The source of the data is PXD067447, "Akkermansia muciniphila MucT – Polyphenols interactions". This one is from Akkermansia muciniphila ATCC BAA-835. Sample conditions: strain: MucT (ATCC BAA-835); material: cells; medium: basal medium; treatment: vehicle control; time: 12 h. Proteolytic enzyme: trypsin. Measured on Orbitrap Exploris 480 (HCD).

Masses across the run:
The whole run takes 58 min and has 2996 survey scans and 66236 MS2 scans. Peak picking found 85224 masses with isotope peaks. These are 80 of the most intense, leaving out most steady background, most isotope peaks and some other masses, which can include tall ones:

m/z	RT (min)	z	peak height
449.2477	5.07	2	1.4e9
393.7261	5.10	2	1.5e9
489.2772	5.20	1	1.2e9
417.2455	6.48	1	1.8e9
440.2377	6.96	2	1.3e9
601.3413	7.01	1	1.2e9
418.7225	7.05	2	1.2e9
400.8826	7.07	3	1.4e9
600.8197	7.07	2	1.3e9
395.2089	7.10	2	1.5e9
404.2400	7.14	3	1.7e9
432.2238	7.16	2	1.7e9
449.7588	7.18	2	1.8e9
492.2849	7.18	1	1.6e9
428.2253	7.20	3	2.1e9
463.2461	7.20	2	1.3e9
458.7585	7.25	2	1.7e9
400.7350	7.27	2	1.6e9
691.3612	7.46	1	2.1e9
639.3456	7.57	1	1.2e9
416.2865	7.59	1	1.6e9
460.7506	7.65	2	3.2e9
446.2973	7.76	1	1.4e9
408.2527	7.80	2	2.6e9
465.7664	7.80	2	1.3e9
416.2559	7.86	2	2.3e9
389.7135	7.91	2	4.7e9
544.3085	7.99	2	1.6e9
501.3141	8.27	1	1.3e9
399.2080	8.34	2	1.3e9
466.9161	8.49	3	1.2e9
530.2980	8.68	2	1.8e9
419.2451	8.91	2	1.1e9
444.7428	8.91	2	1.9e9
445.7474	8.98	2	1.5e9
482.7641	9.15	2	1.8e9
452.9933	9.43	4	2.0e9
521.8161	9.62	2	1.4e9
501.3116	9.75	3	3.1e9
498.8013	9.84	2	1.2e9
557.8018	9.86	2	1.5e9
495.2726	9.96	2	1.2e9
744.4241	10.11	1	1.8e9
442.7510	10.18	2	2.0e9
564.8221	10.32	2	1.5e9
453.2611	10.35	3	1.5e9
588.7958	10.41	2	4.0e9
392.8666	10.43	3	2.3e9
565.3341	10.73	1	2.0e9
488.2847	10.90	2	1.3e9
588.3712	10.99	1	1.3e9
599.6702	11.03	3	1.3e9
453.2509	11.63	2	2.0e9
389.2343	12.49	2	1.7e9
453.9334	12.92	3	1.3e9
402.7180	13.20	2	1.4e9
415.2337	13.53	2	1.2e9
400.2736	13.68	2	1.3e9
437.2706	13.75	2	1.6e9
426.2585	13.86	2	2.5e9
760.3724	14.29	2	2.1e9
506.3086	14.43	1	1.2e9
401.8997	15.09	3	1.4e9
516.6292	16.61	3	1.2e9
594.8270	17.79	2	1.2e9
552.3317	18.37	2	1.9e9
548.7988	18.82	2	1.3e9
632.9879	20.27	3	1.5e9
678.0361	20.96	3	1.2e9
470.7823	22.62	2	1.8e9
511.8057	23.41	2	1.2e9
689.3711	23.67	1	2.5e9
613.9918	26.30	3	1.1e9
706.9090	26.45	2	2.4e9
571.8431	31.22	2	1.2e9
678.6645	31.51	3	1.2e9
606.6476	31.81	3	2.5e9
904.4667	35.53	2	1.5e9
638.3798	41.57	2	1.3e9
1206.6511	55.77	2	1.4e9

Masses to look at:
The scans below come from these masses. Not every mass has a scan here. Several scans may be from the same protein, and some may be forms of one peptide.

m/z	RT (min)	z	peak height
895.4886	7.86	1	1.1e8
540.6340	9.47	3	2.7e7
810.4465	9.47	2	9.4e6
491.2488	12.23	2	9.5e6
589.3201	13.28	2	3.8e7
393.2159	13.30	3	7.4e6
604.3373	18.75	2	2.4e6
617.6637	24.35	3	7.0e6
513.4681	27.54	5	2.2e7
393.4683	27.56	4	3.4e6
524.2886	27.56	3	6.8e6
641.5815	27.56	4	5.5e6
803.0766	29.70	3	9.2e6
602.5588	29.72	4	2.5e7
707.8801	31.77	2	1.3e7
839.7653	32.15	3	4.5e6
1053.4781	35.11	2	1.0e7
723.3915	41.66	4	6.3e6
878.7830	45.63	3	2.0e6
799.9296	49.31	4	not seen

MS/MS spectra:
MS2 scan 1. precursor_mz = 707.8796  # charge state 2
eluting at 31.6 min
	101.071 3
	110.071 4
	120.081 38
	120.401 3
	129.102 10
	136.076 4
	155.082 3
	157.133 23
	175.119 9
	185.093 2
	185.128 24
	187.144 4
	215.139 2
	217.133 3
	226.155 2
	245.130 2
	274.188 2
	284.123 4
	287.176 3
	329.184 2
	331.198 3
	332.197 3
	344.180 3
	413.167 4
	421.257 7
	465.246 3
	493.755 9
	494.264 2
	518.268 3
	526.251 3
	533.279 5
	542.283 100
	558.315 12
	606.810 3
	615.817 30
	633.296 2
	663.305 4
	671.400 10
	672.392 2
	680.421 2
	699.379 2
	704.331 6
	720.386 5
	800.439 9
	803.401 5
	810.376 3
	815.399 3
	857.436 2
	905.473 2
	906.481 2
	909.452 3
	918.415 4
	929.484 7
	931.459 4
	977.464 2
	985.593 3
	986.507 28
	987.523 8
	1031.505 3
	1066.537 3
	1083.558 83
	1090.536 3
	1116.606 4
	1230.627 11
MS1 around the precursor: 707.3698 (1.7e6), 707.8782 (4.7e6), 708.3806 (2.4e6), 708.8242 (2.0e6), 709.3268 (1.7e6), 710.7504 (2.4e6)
Putative peptide: AIFPGEELHFVR, high
Protein: Lipoate-protein ligase A-like protein (Amuc_1526, B2ULG0)
Annotation: y9^2 542.283, y9 1083.558, imm F 120.081, y10^2 615.817, y8 986.507, b2 185.128, a2 157.133, y4 558.315, y10 1230.627, y5 671.400, y8^2 493.755, y1 175.119, y6 800.439, y3 421.257, y7 929.484, y9-H2O^2 533.279, internal PGE 284.123, internal PGEE 413.167, imm H 110.071, y9-NH3 1066.537, y10-H2O^2 606.810, b3 332.197, y7^2 465.246, internal FP-CO 217.133, internal PGEEL 526.251, internal PG 155.082, y2 274.188, b8 857.436, internal FP 245.130

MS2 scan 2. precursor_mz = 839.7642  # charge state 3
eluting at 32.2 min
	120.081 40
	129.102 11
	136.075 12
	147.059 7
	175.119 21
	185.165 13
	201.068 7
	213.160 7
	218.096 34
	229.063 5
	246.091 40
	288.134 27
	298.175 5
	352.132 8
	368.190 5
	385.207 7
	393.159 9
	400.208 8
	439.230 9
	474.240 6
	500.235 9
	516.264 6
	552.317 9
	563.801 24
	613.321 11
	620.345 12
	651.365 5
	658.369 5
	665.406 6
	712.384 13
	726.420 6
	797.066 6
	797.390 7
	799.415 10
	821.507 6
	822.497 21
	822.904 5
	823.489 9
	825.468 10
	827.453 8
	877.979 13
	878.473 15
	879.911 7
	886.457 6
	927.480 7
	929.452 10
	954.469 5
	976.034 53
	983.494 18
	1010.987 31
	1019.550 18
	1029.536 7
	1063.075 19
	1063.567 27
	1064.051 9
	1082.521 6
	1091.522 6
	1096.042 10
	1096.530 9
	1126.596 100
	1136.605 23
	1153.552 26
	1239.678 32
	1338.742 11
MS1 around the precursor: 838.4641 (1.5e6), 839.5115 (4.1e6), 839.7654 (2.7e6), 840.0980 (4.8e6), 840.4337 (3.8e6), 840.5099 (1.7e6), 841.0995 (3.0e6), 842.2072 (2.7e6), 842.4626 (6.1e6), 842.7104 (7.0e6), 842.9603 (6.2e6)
Putative peptide: AC(+71.04)FSSPVTSDLVLPGGEKLAGGGQR, medium
Protein: Lipoate-protein ligase A-like protein (Amuc_1526, B2ULG0), if the peptide is right
Annotation: y12 1126.596, y20^2 976.034, b2 246.091, imm F 120.081, a2 218.096, y13 1239.678, y22^2 isotope 1063.567, y12^2 563.801, y23^2 1136.605, y1 175.119, y22^2 1063.075, y21^2 1019.550, y18^2 isotope 878.473, internal LV-CO 185.165, y18^2 877.979, y13^2 620.345, internal PVTSDL 613.321, y14 1338.742, internal PVTSD 500.235, b3 393.159, y17^2 827.453, internal LV 213.160, internal SPVT 385.207, y11 1029.536, y15^2 726.420, y5 474.240, internal PVT 298.175, y7 658.369

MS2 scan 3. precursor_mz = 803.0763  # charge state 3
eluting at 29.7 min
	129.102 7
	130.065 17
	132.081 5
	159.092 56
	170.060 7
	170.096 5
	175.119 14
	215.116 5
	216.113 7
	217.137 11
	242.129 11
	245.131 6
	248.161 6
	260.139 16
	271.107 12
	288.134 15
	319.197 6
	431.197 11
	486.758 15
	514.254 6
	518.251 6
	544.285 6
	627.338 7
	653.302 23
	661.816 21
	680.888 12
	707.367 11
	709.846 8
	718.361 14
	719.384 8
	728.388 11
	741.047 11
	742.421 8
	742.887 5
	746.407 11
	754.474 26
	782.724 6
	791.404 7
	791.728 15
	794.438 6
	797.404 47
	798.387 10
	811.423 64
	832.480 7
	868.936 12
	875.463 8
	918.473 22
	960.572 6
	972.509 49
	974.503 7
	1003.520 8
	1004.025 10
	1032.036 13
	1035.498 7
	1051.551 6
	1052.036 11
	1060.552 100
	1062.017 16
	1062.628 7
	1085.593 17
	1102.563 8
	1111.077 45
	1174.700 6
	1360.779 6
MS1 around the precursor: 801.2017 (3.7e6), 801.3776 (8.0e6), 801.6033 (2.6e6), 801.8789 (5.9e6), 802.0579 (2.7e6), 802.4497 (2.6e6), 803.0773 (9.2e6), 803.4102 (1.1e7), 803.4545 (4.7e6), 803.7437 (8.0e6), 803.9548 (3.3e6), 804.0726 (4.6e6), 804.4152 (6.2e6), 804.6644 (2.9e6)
Putative peptide: WTGGGIVDHRQDIPFTLAMHR, high
Protein: Lipoate-protein ligase A-like protein (Amuc_1526, B2ULG0)
Annotation: y19^2 1060.552, y13^2 811.423, imm W 159.092, y8 972.509, p-NH3^3 797.404, y20^2 1111.077, b12-NH3^2 653.302, y15^2 918.473, b12^2 661.816, y9 1085.593, a2 260.139, y8^2 486.758, b2 288.134, y1 175.119, b13^2 718.361, y18^2 1032.036, y14^2 868.936, y19-NH3^2 1052.036, y20^3 741.047, y6 728.388, y19^3 707.367, y17^2 isotope 1004.025, y7 875.463, b13-NH3^2 709.846, y20-NH3^2 1102.563, y17^2 1003.520, y5 627.338, y4 514.254, y19-H2O^2 1051.551, y12^2 742.887
Probably mixed in: IMGEITKITEGIATK, 2+, precursor 802.95. Ions: b2 245.131, y2 248.161, y3 319.197, b4 431.197, y8 832.480, y9 960.572, y11 1174.700

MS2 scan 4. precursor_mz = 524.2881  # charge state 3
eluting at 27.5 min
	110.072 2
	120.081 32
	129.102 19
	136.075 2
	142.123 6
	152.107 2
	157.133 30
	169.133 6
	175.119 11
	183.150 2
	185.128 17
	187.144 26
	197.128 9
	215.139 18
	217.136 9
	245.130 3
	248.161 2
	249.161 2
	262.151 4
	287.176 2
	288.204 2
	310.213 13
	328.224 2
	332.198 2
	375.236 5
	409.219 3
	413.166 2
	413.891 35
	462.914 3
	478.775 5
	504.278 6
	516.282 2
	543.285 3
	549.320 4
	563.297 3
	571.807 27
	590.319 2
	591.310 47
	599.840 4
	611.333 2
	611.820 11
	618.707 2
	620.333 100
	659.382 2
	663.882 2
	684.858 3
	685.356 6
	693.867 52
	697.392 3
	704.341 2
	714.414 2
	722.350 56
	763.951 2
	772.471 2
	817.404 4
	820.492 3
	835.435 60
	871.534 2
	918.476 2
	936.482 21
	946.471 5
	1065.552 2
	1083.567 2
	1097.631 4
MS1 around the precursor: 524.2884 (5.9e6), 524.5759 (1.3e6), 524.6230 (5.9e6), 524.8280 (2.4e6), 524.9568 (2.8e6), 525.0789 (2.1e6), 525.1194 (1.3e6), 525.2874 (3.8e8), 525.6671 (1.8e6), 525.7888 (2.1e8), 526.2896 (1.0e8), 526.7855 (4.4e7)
Compared with scan 1, this peptide measures about 156.10 Da heavier. Shared peaks include that scan's b2, b3 and y1. Shifted by that mass, divided by the ion's charge: scan 1's y4 to 714.414 (y5 here), y8^2 to 571.807 (y9^2 here), y9^2 to 620.333 (y10^2 here), y10^2 to 693.867 (y11^2 here).
Putative peptide: AIFPGEELHFVRR, high
Protein: Lipoate-protein ligase A-like protein (Amuc_1526, B2ULG0)
Annotation: y10^2 620.333, y11^2 693.867, y10^3 413.891, imm F 120.081, a2 157.133, y9^2 571.807, b2 185.128, y1 175.119, b11-H2O^2 611.820, y11-NH3^2 685.356, y7^2 478.775, y11^3 462.914, internal FP 245.130, y11-H2O^2 684.858, y5-NH3 697.392, y9-NH3^2 563.297, y10-H2O^2 611.333, internal PGEE 413.166, imm H 110.072, y5 714.414, b3 332.198
Probably mixed in: LTLMSESLR, 2+, precursor 525.29. Ions: b2 215.139, y2 288.204, b3 328.224, y3 375.236, y4 504.278, y5 591.310, y6 722.350, y7 835.435, y8 936.482

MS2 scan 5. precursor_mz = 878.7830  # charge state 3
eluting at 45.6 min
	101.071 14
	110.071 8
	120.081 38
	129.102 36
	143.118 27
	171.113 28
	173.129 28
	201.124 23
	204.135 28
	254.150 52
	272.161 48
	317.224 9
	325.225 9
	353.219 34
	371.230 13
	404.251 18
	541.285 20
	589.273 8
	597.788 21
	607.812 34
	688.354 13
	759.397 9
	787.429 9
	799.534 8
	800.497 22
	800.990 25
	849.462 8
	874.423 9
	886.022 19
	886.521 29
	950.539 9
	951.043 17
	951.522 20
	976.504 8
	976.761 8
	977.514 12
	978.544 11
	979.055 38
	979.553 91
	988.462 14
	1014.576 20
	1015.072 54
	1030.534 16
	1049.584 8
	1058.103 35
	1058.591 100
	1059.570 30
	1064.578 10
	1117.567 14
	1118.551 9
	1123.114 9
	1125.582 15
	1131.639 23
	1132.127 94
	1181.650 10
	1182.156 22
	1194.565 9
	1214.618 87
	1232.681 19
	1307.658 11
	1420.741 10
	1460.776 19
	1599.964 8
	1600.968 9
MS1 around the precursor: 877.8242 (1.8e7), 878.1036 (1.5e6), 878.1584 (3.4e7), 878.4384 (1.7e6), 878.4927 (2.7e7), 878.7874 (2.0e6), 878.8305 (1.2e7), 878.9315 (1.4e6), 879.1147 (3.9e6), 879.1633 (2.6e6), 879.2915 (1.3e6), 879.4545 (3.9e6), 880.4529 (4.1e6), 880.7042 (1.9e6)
Putative peptide: GGVLHQGSIQNCLLPSGWDELLAAR, fairly high
Protein: Lipoate-protein ligase A-like protein (Amuc_1526, B2ULG0)
Annotation: y11 1214.618, y11^2 607.812, b12^2 597.788, y9 1030.534, y10 1117.567, imm Q 101.071, b10 977.514, b13 1307.658, b14 1420.741, b15^2 759.397, y7 787.429, b12 1194.565, b9 849.462, imm H 110.071, b12-NH3^2 589.273

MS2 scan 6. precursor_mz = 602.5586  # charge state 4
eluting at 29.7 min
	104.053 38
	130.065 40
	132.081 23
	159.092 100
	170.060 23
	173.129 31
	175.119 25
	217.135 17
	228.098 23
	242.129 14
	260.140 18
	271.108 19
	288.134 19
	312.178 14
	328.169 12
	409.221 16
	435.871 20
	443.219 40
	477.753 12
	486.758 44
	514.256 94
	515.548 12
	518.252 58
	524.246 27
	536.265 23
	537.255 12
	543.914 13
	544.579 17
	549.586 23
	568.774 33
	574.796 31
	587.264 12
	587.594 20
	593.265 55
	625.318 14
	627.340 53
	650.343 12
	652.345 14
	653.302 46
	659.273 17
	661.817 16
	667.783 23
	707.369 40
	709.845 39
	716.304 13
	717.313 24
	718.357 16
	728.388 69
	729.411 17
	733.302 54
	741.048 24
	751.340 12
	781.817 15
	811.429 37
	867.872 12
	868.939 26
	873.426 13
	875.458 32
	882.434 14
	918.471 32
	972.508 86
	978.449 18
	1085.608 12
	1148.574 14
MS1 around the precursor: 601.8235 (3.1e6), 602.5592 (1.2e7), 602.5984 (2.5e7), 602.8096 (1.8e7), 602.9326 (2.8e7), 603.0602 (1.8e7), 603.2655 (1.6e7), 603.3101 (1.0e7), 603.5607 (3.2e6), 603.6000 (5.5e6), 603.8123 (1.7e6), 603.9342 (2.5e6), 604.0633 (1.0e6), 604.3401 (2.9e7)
The same neutral mass as scan 3, in a different charge state and at about the same time. The peaks in common include scan 3's y7, y8, y8^2, y13^2, y14^2, y15^2, y19^3 and y20^3.
Putative peptide: WTGGGIVDHRQDIPFTLAMHR, high
Protein: Lipoate-protein ligase A-like protein (Amuc_1526, B2ULG0)
Annotation: imm W 159.092, y4 514.256, y8 972.508, y6 728.388, y5 627.340, b12-NH3^2 653.302, y8^2 486.758, y3 443.219, y19^3 707.369, b13-NH3^2 709.845, imm M 104.053, y13^2 811.429, y7 875.458, y15^2 918.471, y14^2 868.939, y1 175.119, y20^3 741.048, b2 288.134, a2 260.140, b12^2 661.817, b13^2 718.357, b16-NH3^2 882.434, y2 312.178, internal DHRQ 537.255, y8-H2O^2 477.753, y16^3 650.343

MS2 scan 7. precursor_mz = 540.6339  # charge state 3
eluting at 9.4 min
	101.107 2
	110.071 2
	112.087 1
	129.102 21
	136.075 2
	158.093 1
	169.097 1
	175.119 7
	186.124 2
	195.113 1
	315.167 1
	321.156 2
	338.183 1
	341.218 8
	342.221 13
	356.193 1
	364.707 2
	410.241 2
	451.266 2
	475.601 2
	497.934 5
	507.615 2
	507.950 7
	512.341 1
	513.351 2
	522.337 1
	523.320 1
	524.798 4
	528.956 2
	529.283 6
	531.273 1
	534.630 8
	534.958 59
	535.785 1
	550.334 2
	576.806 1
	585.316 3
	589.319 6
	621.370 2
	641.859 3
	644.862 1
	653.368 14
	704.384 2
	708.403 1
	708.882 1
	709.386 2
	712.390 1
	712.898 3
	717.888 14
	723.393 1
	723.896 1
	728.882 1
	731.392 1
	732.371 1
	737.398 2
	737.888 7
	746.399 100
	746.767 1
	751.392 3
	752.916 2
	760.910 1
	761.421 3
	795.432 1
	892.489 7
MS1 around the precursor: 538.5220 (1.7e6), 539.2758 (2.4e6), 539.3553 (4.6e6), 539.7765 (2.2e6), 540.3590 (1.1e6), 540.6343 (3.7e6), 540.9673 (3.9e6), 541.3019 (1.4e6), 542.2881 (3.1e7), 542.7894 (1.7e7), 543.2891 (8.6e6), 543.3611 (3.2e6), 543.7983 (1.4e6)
Putative peptide: KGEKERPSSAVLYR, high
Protein: Lipoate-protein ligase A-like protein (Amuc_1526, B2ULG0)
Annotation: y13^2 746.399, p-NH3^3 534.958, y11^2 653.368, y12^2 717.888, p-H2O^3 534.630, y8 892.489, y1 175.119, y13-NH3^2 737.888, y10^2 589.319, y13^3 497.934, y9^2 524.798, b12^2 641.859, b11^2 585.316, b6^2 364.707, y3 451.266, y13-H2O^2 737.398, imm Y 136.075, y12-H2O^2 isotope 709.386, y4 550.334, y2-NH3 321.156, y5 621.370, a1 101.107, b2 186.124, y12-H2O^2 708.882, b13^2 isotope 723.896, y1-NH3 158.093, b13^2 723.393, b2-NH3 169.097, y6 708.403, y2 338.183, imm R-NH3 112.087, y7 795.432, b6-NH3^2 356.193, b10^2 535.785, b11-NH3^2 576.806, b3 315.167

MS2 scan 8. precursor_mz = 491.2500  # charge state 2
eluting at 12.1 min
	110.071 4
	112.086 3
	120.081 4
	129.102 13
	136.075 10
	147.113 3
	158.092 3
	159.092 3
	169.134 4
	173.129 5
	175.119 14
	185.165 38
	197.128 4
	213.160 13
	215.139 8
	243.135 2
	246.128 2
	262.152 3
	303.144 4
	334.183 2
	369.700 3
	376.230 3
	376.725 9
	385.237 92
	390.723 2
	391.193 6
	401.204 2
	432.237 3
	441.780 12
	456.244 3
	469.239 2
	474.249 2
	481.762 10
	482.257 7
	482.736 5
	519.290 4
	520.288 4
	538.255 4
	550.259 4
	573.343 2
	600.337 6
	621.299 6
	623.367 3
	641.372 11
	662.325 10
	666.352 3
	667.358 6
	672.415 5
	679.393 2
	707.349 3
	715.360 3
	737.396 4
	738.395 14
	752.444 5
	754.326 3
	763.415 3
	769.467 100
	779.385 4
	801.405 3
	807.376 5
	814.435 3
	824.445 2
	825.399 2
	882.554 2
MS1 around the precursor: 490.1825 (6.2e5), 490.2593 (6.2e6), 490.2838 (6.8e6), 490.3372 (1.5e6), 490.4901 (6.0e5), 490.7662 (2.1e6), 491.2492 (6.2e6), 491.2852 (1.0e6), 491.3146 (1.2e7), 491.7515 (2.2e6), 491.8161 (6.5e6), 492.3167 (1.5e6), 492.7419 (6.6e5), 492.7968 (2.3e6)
Putative peptide: YRTEAWR, fairly high
Protein: Lipoate-protein ligase A-like protein (Amuc_1526, B2ULG0)
Annotation: y1 175.119, y5 662.325, imm Y 136.075, b5 621.299, p-NH3^2 482.736, b6 807.376, b2-NH3 303.144, a6 779.385, b4 550.259, y1-NH3 158.092, y3 432.237, imm R-NH3 112.086, imm W 159.092, y6-NH3 801.405, y6-NH3^2 401.204
Probably mixed in: VLPVRVNGK, 2+, precursor 491.31. Ions: y1 147.113, b2 213.160, y5 573.343, y6 672.415, y7 769.467, y8 882.554

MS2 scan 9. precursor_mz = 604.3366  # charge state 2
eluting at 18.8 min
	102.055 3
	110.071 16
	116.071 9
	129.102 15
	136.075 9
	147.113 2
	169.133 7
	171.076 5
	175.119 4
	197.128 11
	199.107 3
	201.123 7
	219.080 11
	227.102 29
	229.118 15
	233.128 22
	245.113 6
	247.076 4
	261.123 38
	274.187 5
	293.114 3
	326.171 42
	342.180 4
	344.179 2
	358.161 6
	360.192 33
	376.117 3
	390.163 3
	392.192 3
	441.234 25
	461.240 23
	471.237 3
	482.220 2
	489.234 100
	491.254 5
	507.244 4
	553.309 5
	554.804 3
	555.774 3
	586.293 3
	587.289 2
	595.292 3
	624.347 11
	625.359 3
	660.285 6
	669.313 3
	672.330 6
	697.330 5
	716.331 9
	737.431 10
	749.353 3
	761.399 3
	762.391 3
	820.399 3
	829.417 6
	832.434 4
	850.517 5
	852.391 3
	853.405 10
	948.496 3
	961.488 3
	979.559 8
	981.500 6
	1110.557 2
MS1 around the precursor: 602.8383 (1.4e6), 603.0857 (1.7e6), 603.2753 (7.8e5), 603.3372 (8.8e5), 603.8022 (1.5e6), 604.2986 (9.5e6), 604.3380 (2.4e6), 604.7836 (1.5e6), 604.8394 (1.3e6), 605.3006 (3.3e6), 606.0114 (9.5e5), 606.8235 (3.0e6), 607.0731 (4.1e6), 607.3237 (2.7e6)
Putative peptide: VEELLASKYR, fairly high
Protein: Lipoate-protein ligase A-like protein (Amuc_1526, B2ULG0)
Annotation: b2 229.118, y5 624.347, y6 737.431, imm Y 136.075, y8 979.559, a2 201.123, b3 358.161, y4 553.309, y7 850.517, y1 175.119, imm E 102.055, y9^2 554.804

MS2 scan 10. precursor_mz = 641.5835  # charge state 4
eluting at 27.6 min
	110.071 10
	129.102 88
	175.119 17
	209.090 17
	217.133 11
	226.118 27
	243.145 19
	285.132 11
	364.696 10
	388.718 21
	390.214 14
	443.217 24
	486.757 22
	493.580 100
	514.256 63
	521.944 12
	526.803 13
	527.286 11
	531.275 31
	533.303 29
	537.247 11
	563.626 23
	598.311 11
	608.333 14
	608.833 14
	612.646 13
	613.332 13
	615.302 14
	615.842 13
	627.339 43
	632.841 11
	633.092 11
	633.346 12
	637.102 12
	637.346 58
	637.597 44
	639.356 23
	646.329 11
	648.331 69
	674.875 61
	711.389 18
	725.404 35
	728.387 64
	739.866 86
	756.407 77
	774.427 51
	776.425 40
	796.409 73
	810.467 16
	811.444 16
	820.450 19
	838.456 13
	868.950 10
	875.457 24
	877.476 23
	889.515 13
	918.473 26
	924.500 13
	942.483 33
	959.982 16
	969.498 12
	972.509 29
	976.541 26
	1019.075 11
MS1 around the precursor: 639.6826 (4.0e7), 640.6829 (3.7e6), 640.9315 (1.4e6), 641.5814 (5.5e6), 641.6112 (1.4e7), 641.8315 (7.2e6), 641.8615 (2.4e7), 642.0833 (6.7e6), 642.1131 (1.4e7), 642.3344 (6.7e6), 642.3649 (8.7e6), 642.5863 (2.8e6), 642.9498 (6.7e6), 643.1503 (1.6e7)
Compared with scan 3, the neutral mass is about 156.10 Da heavier. The peaks in common include that scan's y1, y4, y5, y7, y8 and y8^2. Shifted by that mass, divided by the ion's charge: that scan's b12^2 to 739.866 (b13^2 here), b13^2 to 796.409 (b14^2 here).
Putative peptide: RWTGGGIVDHRQDIPFTLAMHR, high
Protein: Lipoate-protein ligase A-like protein (Amuc_1526, B2ULG0)
Annotation: b13^3 493.580, b13^2 739.866, b14^2 796.409, b7 728.387, y4 514.256, y5 627.339, b9 942.483, b14^3 531.275, y8 972.509, b16^2 918.473, y3 443.217, y7 875.457, b15^3 563.626, y8^2 486.757, y1 175.119, b17-H2O^2 959.982, b6 615.302, b16^3 612.646, b17^3 646.329, imm H 110.071, b7^2 364.696
Probably mixed in: NKFHALVNKYASTLSIKDSLSAR, 4+, precursor 641.61. Ions: b2 243.145, b3 390.214, y5 533.303, b5 598.311, y6 648.331, b6 711.389, y7 776.425, b7 810.467, y8 889.515, b8 924.500, y9 976.541

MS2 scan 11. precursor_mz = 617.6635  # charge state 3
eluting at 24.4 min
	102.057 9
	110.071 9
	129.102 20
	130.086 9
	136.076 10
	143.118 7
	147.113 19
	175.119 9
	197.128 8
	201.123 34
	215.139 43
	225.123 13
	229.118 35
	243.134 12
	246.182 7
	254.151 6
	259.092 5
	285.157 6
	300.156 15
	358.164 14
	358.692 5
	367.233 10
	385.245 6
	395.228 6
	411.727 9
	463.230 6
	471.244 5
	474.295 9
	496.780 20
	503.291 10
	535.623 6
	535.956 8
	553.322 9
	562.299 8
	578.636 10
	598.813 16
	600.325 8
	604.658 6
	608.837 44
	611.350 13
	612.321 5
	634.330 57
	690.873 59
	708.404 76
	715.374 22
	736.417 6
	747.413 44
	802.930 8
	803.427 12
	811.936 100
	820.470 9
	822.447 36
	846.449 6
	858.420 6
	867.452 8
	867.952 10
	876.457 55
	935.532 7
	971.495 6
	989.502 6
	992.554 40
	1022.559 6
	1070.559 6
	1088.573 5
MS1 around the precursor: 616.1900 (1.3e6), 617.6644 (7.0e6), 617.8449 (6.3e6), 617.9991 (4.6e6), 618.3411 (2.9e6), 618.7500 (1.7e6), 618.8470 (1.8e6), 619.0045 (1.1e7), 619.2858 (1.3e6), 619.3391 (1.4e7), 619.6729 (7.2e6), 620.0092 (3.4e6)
Relative to scan 9, this peptide measures about 643.31 Da heavier. Shared peaks include scan 9's b2, b3 and y1. Shifted by that mass, divided by the ion's charge: that scan's y9^2 to 876.457 (y14^2 here).
Putative peptide: VEELLASKYRTEAWR, high
Protein: Lipoate-protein ligase A-like protein (Amuc_1526, B2ULG0)
Annotation: y13^2 811.936, y11^2 690.873, y10^2 634.330, y14^2 876.457, y12^2 747.413, b2 229.118, a2 201.123, y9^2 598.813, b3 358.164, y13-NH3^2 803.427, imm Y 136.076, y14-NH3^2 867.952, y1 175.119, imm E 102.057, y13-H2O^2 802.930, y14-H2O^2 867.452, internal LLAS 385.245, b4 471.244, internal EE 259.092
Probably mixed in: ELGLNPHDIVK, 2+, precursor 617.84. Ions: y1 147.113, b2 243.134, y2 246.182, b3 300.156, y4 474.295, y5 611.350, y6 708.404, y7 822.447, y8 935.532, b9 989.502, y9 992.554, b10 1088.573

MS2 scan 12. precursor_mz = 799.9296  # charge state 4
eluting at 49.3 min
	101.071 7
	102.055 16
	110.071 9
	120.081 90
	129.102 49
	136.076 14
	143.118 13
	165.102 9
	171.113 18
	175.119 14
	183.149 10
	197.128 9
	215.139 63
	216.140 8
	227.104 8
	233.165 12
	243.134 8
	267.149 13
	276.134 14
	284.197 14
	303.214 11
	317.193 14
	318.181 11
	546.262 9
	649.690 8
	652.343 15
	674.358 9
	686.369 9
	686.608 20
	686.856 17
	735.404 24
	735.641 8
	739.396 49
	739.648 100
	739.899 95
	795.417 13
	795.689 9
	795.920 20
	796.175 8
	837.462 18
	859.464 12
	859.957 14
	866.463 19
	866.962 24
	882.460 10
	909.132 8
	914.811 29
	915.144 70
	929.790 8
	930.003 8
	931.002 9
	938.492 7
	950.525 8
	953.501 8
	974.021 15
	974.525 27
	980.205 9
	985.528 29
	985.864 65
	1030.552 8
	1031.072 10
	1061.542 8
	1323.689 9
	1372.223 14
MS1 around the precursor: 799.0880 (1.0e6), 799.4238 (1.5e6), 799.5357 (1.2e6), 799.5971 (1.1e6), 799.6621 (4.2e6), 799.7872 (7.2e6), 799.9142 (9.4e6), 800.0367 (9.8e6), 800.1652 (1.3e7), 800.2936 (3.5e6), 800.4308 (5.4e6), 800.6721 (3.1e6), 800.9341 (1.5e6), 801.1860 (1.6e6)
Putative peptide: unassigned

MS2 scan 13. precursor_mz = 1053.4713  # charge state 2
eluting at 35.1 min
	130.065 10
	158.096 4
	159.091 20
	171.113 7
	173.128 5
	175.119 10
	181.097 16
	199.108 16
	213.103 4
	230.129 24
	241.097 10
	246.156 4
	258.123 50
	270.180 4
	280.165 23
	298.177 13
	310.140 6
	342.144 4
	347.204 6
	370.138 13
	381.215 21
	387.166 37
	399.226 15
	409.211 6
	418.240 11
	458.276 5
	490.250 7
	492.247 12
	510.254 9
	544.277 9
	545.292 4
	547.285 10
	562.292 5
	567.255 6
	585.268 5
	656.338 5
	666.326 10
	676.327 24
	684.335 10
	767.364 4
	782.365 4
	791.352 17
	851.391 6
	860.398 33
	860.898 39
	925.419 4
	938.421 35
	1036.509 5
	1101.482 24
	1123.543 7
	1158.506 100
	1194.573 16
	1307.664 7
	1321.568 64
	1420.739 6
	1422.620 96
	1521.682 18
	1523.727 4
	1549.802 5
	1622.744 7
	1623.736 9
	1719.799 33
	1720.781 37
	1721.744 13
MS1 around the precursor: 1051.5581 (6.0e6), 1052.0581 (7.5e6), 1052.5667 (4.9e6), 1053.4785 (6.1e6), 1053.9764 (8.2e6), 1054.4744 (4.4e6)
Putative peptide: WAEPTVTYGYFDEEATAR, fairly high
Protein: Lipoate-protein ligase A-like protein (Amuc_1526, B2ULG0)
Annotation: y10 1158.506, y12 1422.620, y11 1321.568, b2 258.123, y15^2 isotope 860.898, b3 387.166, y8 938.421, y15 1719.799, y15^2 860.398, y6 676.327, y9 1101.482, a2 230.129, internal PTV-H2O 280.165, imm W 159.091, y13 1521.682, y7 791.352, internal PT 199.108, internal PT-H2O 181.097, internal PTVT 399.226, internal PTV 298.177, y4 418.240, b6 684.335, y1 175.119, y5 547.285, b6-H2O 666.326, y14 isotope 1623.736, y14 1622.744, internal PT-CO 171.113, y3 347.204, b5-H2O 567.255, y15-H2O^2 851.391, a6 656.338, b5 585.268, b7-H2O 767.364, y2 246.156
Probably mixed in: ESNNIELIASENFTSPSVR, 2+, precursor 1054.01. Ions: y9 1036.509, y10 1123.543, y11 1194.573, y12 1307.664, y13 1420.739

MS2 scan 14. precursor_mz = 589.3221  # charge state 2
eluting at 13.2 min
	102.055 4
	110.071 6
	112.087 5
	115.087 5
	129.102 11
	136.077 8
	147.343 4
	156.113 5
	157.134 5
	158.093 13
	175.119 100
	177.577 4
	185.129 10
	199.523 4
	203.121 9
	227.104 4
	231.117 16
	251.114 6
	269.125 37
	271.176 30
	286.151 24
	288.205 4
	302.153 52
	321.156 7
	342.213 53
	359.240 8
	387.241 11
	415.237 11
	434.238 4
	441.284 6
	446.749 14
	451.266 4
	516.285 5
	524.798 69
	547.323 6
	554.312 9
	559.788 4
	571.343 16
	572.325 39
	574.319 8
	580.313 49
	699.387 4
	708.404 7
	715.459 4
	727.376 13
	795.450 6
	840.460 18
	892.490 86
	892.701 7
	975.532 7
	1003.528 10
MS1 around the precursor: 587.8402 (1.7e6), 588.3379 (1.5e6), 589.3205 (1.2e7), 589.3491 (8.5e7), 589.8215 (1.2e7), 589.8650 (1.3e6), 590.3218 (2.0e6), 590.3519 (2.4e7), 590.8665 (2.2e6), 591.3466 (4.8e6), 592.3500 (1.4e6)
Compared with scan 7, the neutral mass is about 442.25 Da lighter. Shared peaks include scan 7's y1, y3, y6, y8 and y9^2.
Putative peptide: ERPSSAVLYR, high
Protein: Lipoate-protein ligase A-like protein (Amuc_1526, B2ULG0)
Annotation: y1 175.119, y8 892.490, y9^2 524.798, p-H2O^2 580.313, b2-NH3 269.125, b2 286.151, b8 840.460, y8^2 446.749, y1-NH3 158.093, b7 727.376, b9 1003.528, imm Y 136.077, y2-NH3 321.156, a9 975.532, y6 708.404, y9-NH3^2 516.285, imm R-NH3 112.087, y3-NH3 434.238, y3 451.266, a1 102.055

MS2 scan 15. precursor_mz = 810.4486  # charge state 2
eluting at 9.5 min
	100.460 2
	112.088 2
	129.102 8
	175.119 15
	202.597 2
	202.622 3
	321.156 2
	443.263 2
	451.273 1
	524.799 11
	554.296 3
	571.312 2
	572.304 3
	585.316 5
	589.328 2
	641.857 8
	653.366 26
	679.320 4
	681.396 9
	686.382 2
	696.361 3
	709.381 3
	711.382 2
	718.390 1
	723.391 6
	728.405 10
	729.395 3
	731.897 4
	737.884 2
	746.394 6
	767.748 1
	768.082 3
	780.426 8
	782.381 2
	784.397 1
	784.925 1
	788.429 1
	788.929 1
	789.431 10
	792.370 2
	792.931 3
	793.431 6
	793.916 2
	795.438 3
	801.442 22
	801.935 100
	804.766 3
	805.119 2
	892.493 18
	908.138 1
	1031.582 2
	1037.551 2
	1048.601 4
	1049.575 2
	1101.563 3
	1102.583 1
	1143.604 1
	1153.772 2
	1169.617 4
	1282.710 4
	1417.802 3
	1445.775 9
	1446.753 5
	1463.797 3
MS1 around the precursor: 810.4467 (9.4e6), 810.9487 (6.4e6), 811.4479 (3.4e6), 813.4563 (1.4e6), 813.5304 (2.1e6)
The same neutral mass as scan 7, at another charge and at about the same time. Recurring here: that scan's b13^2, y1, y3, y7, y8, y9^2, y11^2 and y13^2.
Putative peptide: KGEKERPSSAVLYR, high
Protein: Lipoate-protein ligase A-like protein (Amuc_1526, B2ULG0)
Annotation: p-NH3^2 801.935, y11^2 653.366, p-H2O^2 801.442, y8 892.493, y1 175.119, y9^2 524.799, b6 728.405, b13 1445.775, b12^2 641.857, y13^2 746.394, b13^2 723.391, b11^2 585.316, b12 1282.710, y9 1048.601, b11 1169.617, y7 795.438, b5 572.304, b5-H2O 554.296, y12-NH3^2 709.381, y2-NH3 321.156, y13-NH3^2 737.884, b6-NH3 711.382, b4 443.263, imm R-NH3 112.088, y3 451.273

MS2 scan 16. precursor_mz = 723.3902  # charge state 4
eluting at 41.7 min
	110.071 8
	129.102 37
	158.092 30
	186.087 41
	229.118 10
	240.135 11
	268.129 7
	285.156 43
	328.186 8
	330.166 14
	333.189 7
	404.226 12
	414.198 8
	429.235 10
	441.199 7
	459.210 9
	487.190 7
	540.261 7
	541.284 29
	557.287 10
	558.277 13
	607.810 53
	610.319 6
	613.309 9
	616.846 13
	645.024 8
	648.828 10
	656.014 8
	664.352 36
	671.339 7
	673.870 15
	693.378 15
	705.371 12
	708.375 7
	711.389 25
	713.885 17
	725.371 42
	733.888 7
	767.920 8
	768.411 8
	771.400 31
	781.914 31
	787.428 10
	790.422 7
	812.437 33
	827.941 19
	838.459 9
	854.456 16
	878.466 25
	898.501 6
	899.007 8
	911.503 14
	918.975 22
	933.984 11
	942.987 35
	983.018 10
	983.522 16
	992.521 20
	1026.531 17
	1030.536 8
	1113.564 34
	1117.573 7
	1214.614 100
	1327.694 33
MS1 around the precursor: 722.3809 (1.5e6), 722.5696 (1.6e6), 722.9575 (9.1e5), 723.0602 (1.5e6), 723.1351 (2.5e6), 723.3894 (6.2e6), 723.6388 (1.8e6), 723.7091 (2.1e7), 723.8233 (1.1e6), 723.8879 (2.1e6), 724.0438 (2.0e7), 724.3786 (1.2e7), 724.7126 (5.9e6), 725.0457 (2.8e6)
Putative peptide: VRGGVLHQGSIQNCLLPSGWDELLAAR with an M+1 precursor, fairly high
Protein: Lipoate-protein ligase A-like protein (Amuc_1526, B2ULG0)
Annotation: y11 1214.614, y11^2 607.810, b14^2 725.371, y12^2 664.352, y12 1327.694, b15^2 781.914, y1-NH3 158.092, b17-NH3^2 878.466, b13^2 673.870, b12^2 616.846, y7 787.428, b16^2 838.459, imm H 110.071, y9 1030.536, y10 1117.573

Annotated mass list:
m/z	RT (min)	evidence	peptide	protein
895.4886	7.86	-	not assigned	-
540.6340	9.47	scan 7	KGEKERPSSAVLYR	Lipoate-protein ligase A-like protein (B2ULG0)
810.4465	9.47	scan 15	KGEKERPSSAVLYR	Lipoate-protein ligase A-like protein (B2ULG0)
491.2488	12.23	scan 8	YRTEAWR	Lipoate-protein ligase A-like protein (B2ULG0)
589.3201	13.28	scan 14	ERPSSAVLYR	Lipoate-protein ligase A-like protein (B2ULG0)
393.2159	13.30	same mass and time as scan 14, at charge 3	ERPSSAVLYR	Lipoate-protein ligase A-like protein (B2ULG0)
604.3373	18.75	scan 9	VEELLASKYR	Lipoate-protein ligase A-like protein (B2ULG0)
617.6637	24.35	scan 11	VEELLASKYRTEAWR	Lipoate-protein ligase A-like protein (B2ULG0)
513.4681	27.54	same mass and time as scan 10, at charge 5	RWTGGGIVDHRQDIPFTLAMHR	Lipoate-protein ligase A-like protein (B2ULG0)
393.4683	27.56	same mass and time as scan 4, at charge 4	AIFPGEELHFVRR	Lipoate-protein ligase A-like protein (B2ULG0)
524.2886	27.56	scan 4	AIFPGEELHFVRR	Lipoate-protein ligase A-like protein (B2ULG0)
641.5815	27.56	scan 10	RWTGGGIVDHRQDIPFTLAMHR	Lipoate-protein ligase A-like protein (B2ULG0)
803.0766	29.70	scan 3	WTGGGIVDHRQDIPFTLAMHR	Lipoate-protein ligase A-like protein (B2ULG0)
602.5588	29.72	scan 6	WTGGGIVDHRQDIPFTLAMHR	Lipoate-protein ligase A-like protein (B2ULG0)
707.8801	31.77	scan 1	AIFPGEELHFVR	Lipoate-protein ligase A-like protein (B2ULG0)
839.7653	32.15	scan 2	AC(+71.04)FSSPVTSDLVLPGGEKLAGGGQR (uncertain)	Lipoate-protein ligase A-like protein (B2ULG0), if the peptide is right
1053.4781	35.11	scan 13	WAEPTVTYGYFDEEATAR	Lipoate-protein ligase A-like protein (B2ULG0)
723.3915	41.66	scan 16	VRGGVLHQGSIQNCLLPSGWDELLAAR with an M+1 precursor	Lipoate-protein ligase A-like protein (B2ULG0)
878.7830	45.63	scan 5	GGVLHQGSIQNCLLPSGWDELLAAR	Lipoate-protein ligase A-like protein (B2ULG0)
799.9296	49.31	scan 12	not assigned	-

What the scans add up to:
- Scans 1, 3, 4, 5, 6, 7, 8, 9, 10, 11, 13, 14, 15 and 16: 12 peptides of Lipoate-protein ligase A-like protein (Amuc_1526, B2ULG0). These scans cover residues 52-117, 173-199 and 220-234 of its 246 residues. Scan 2 may belong here too.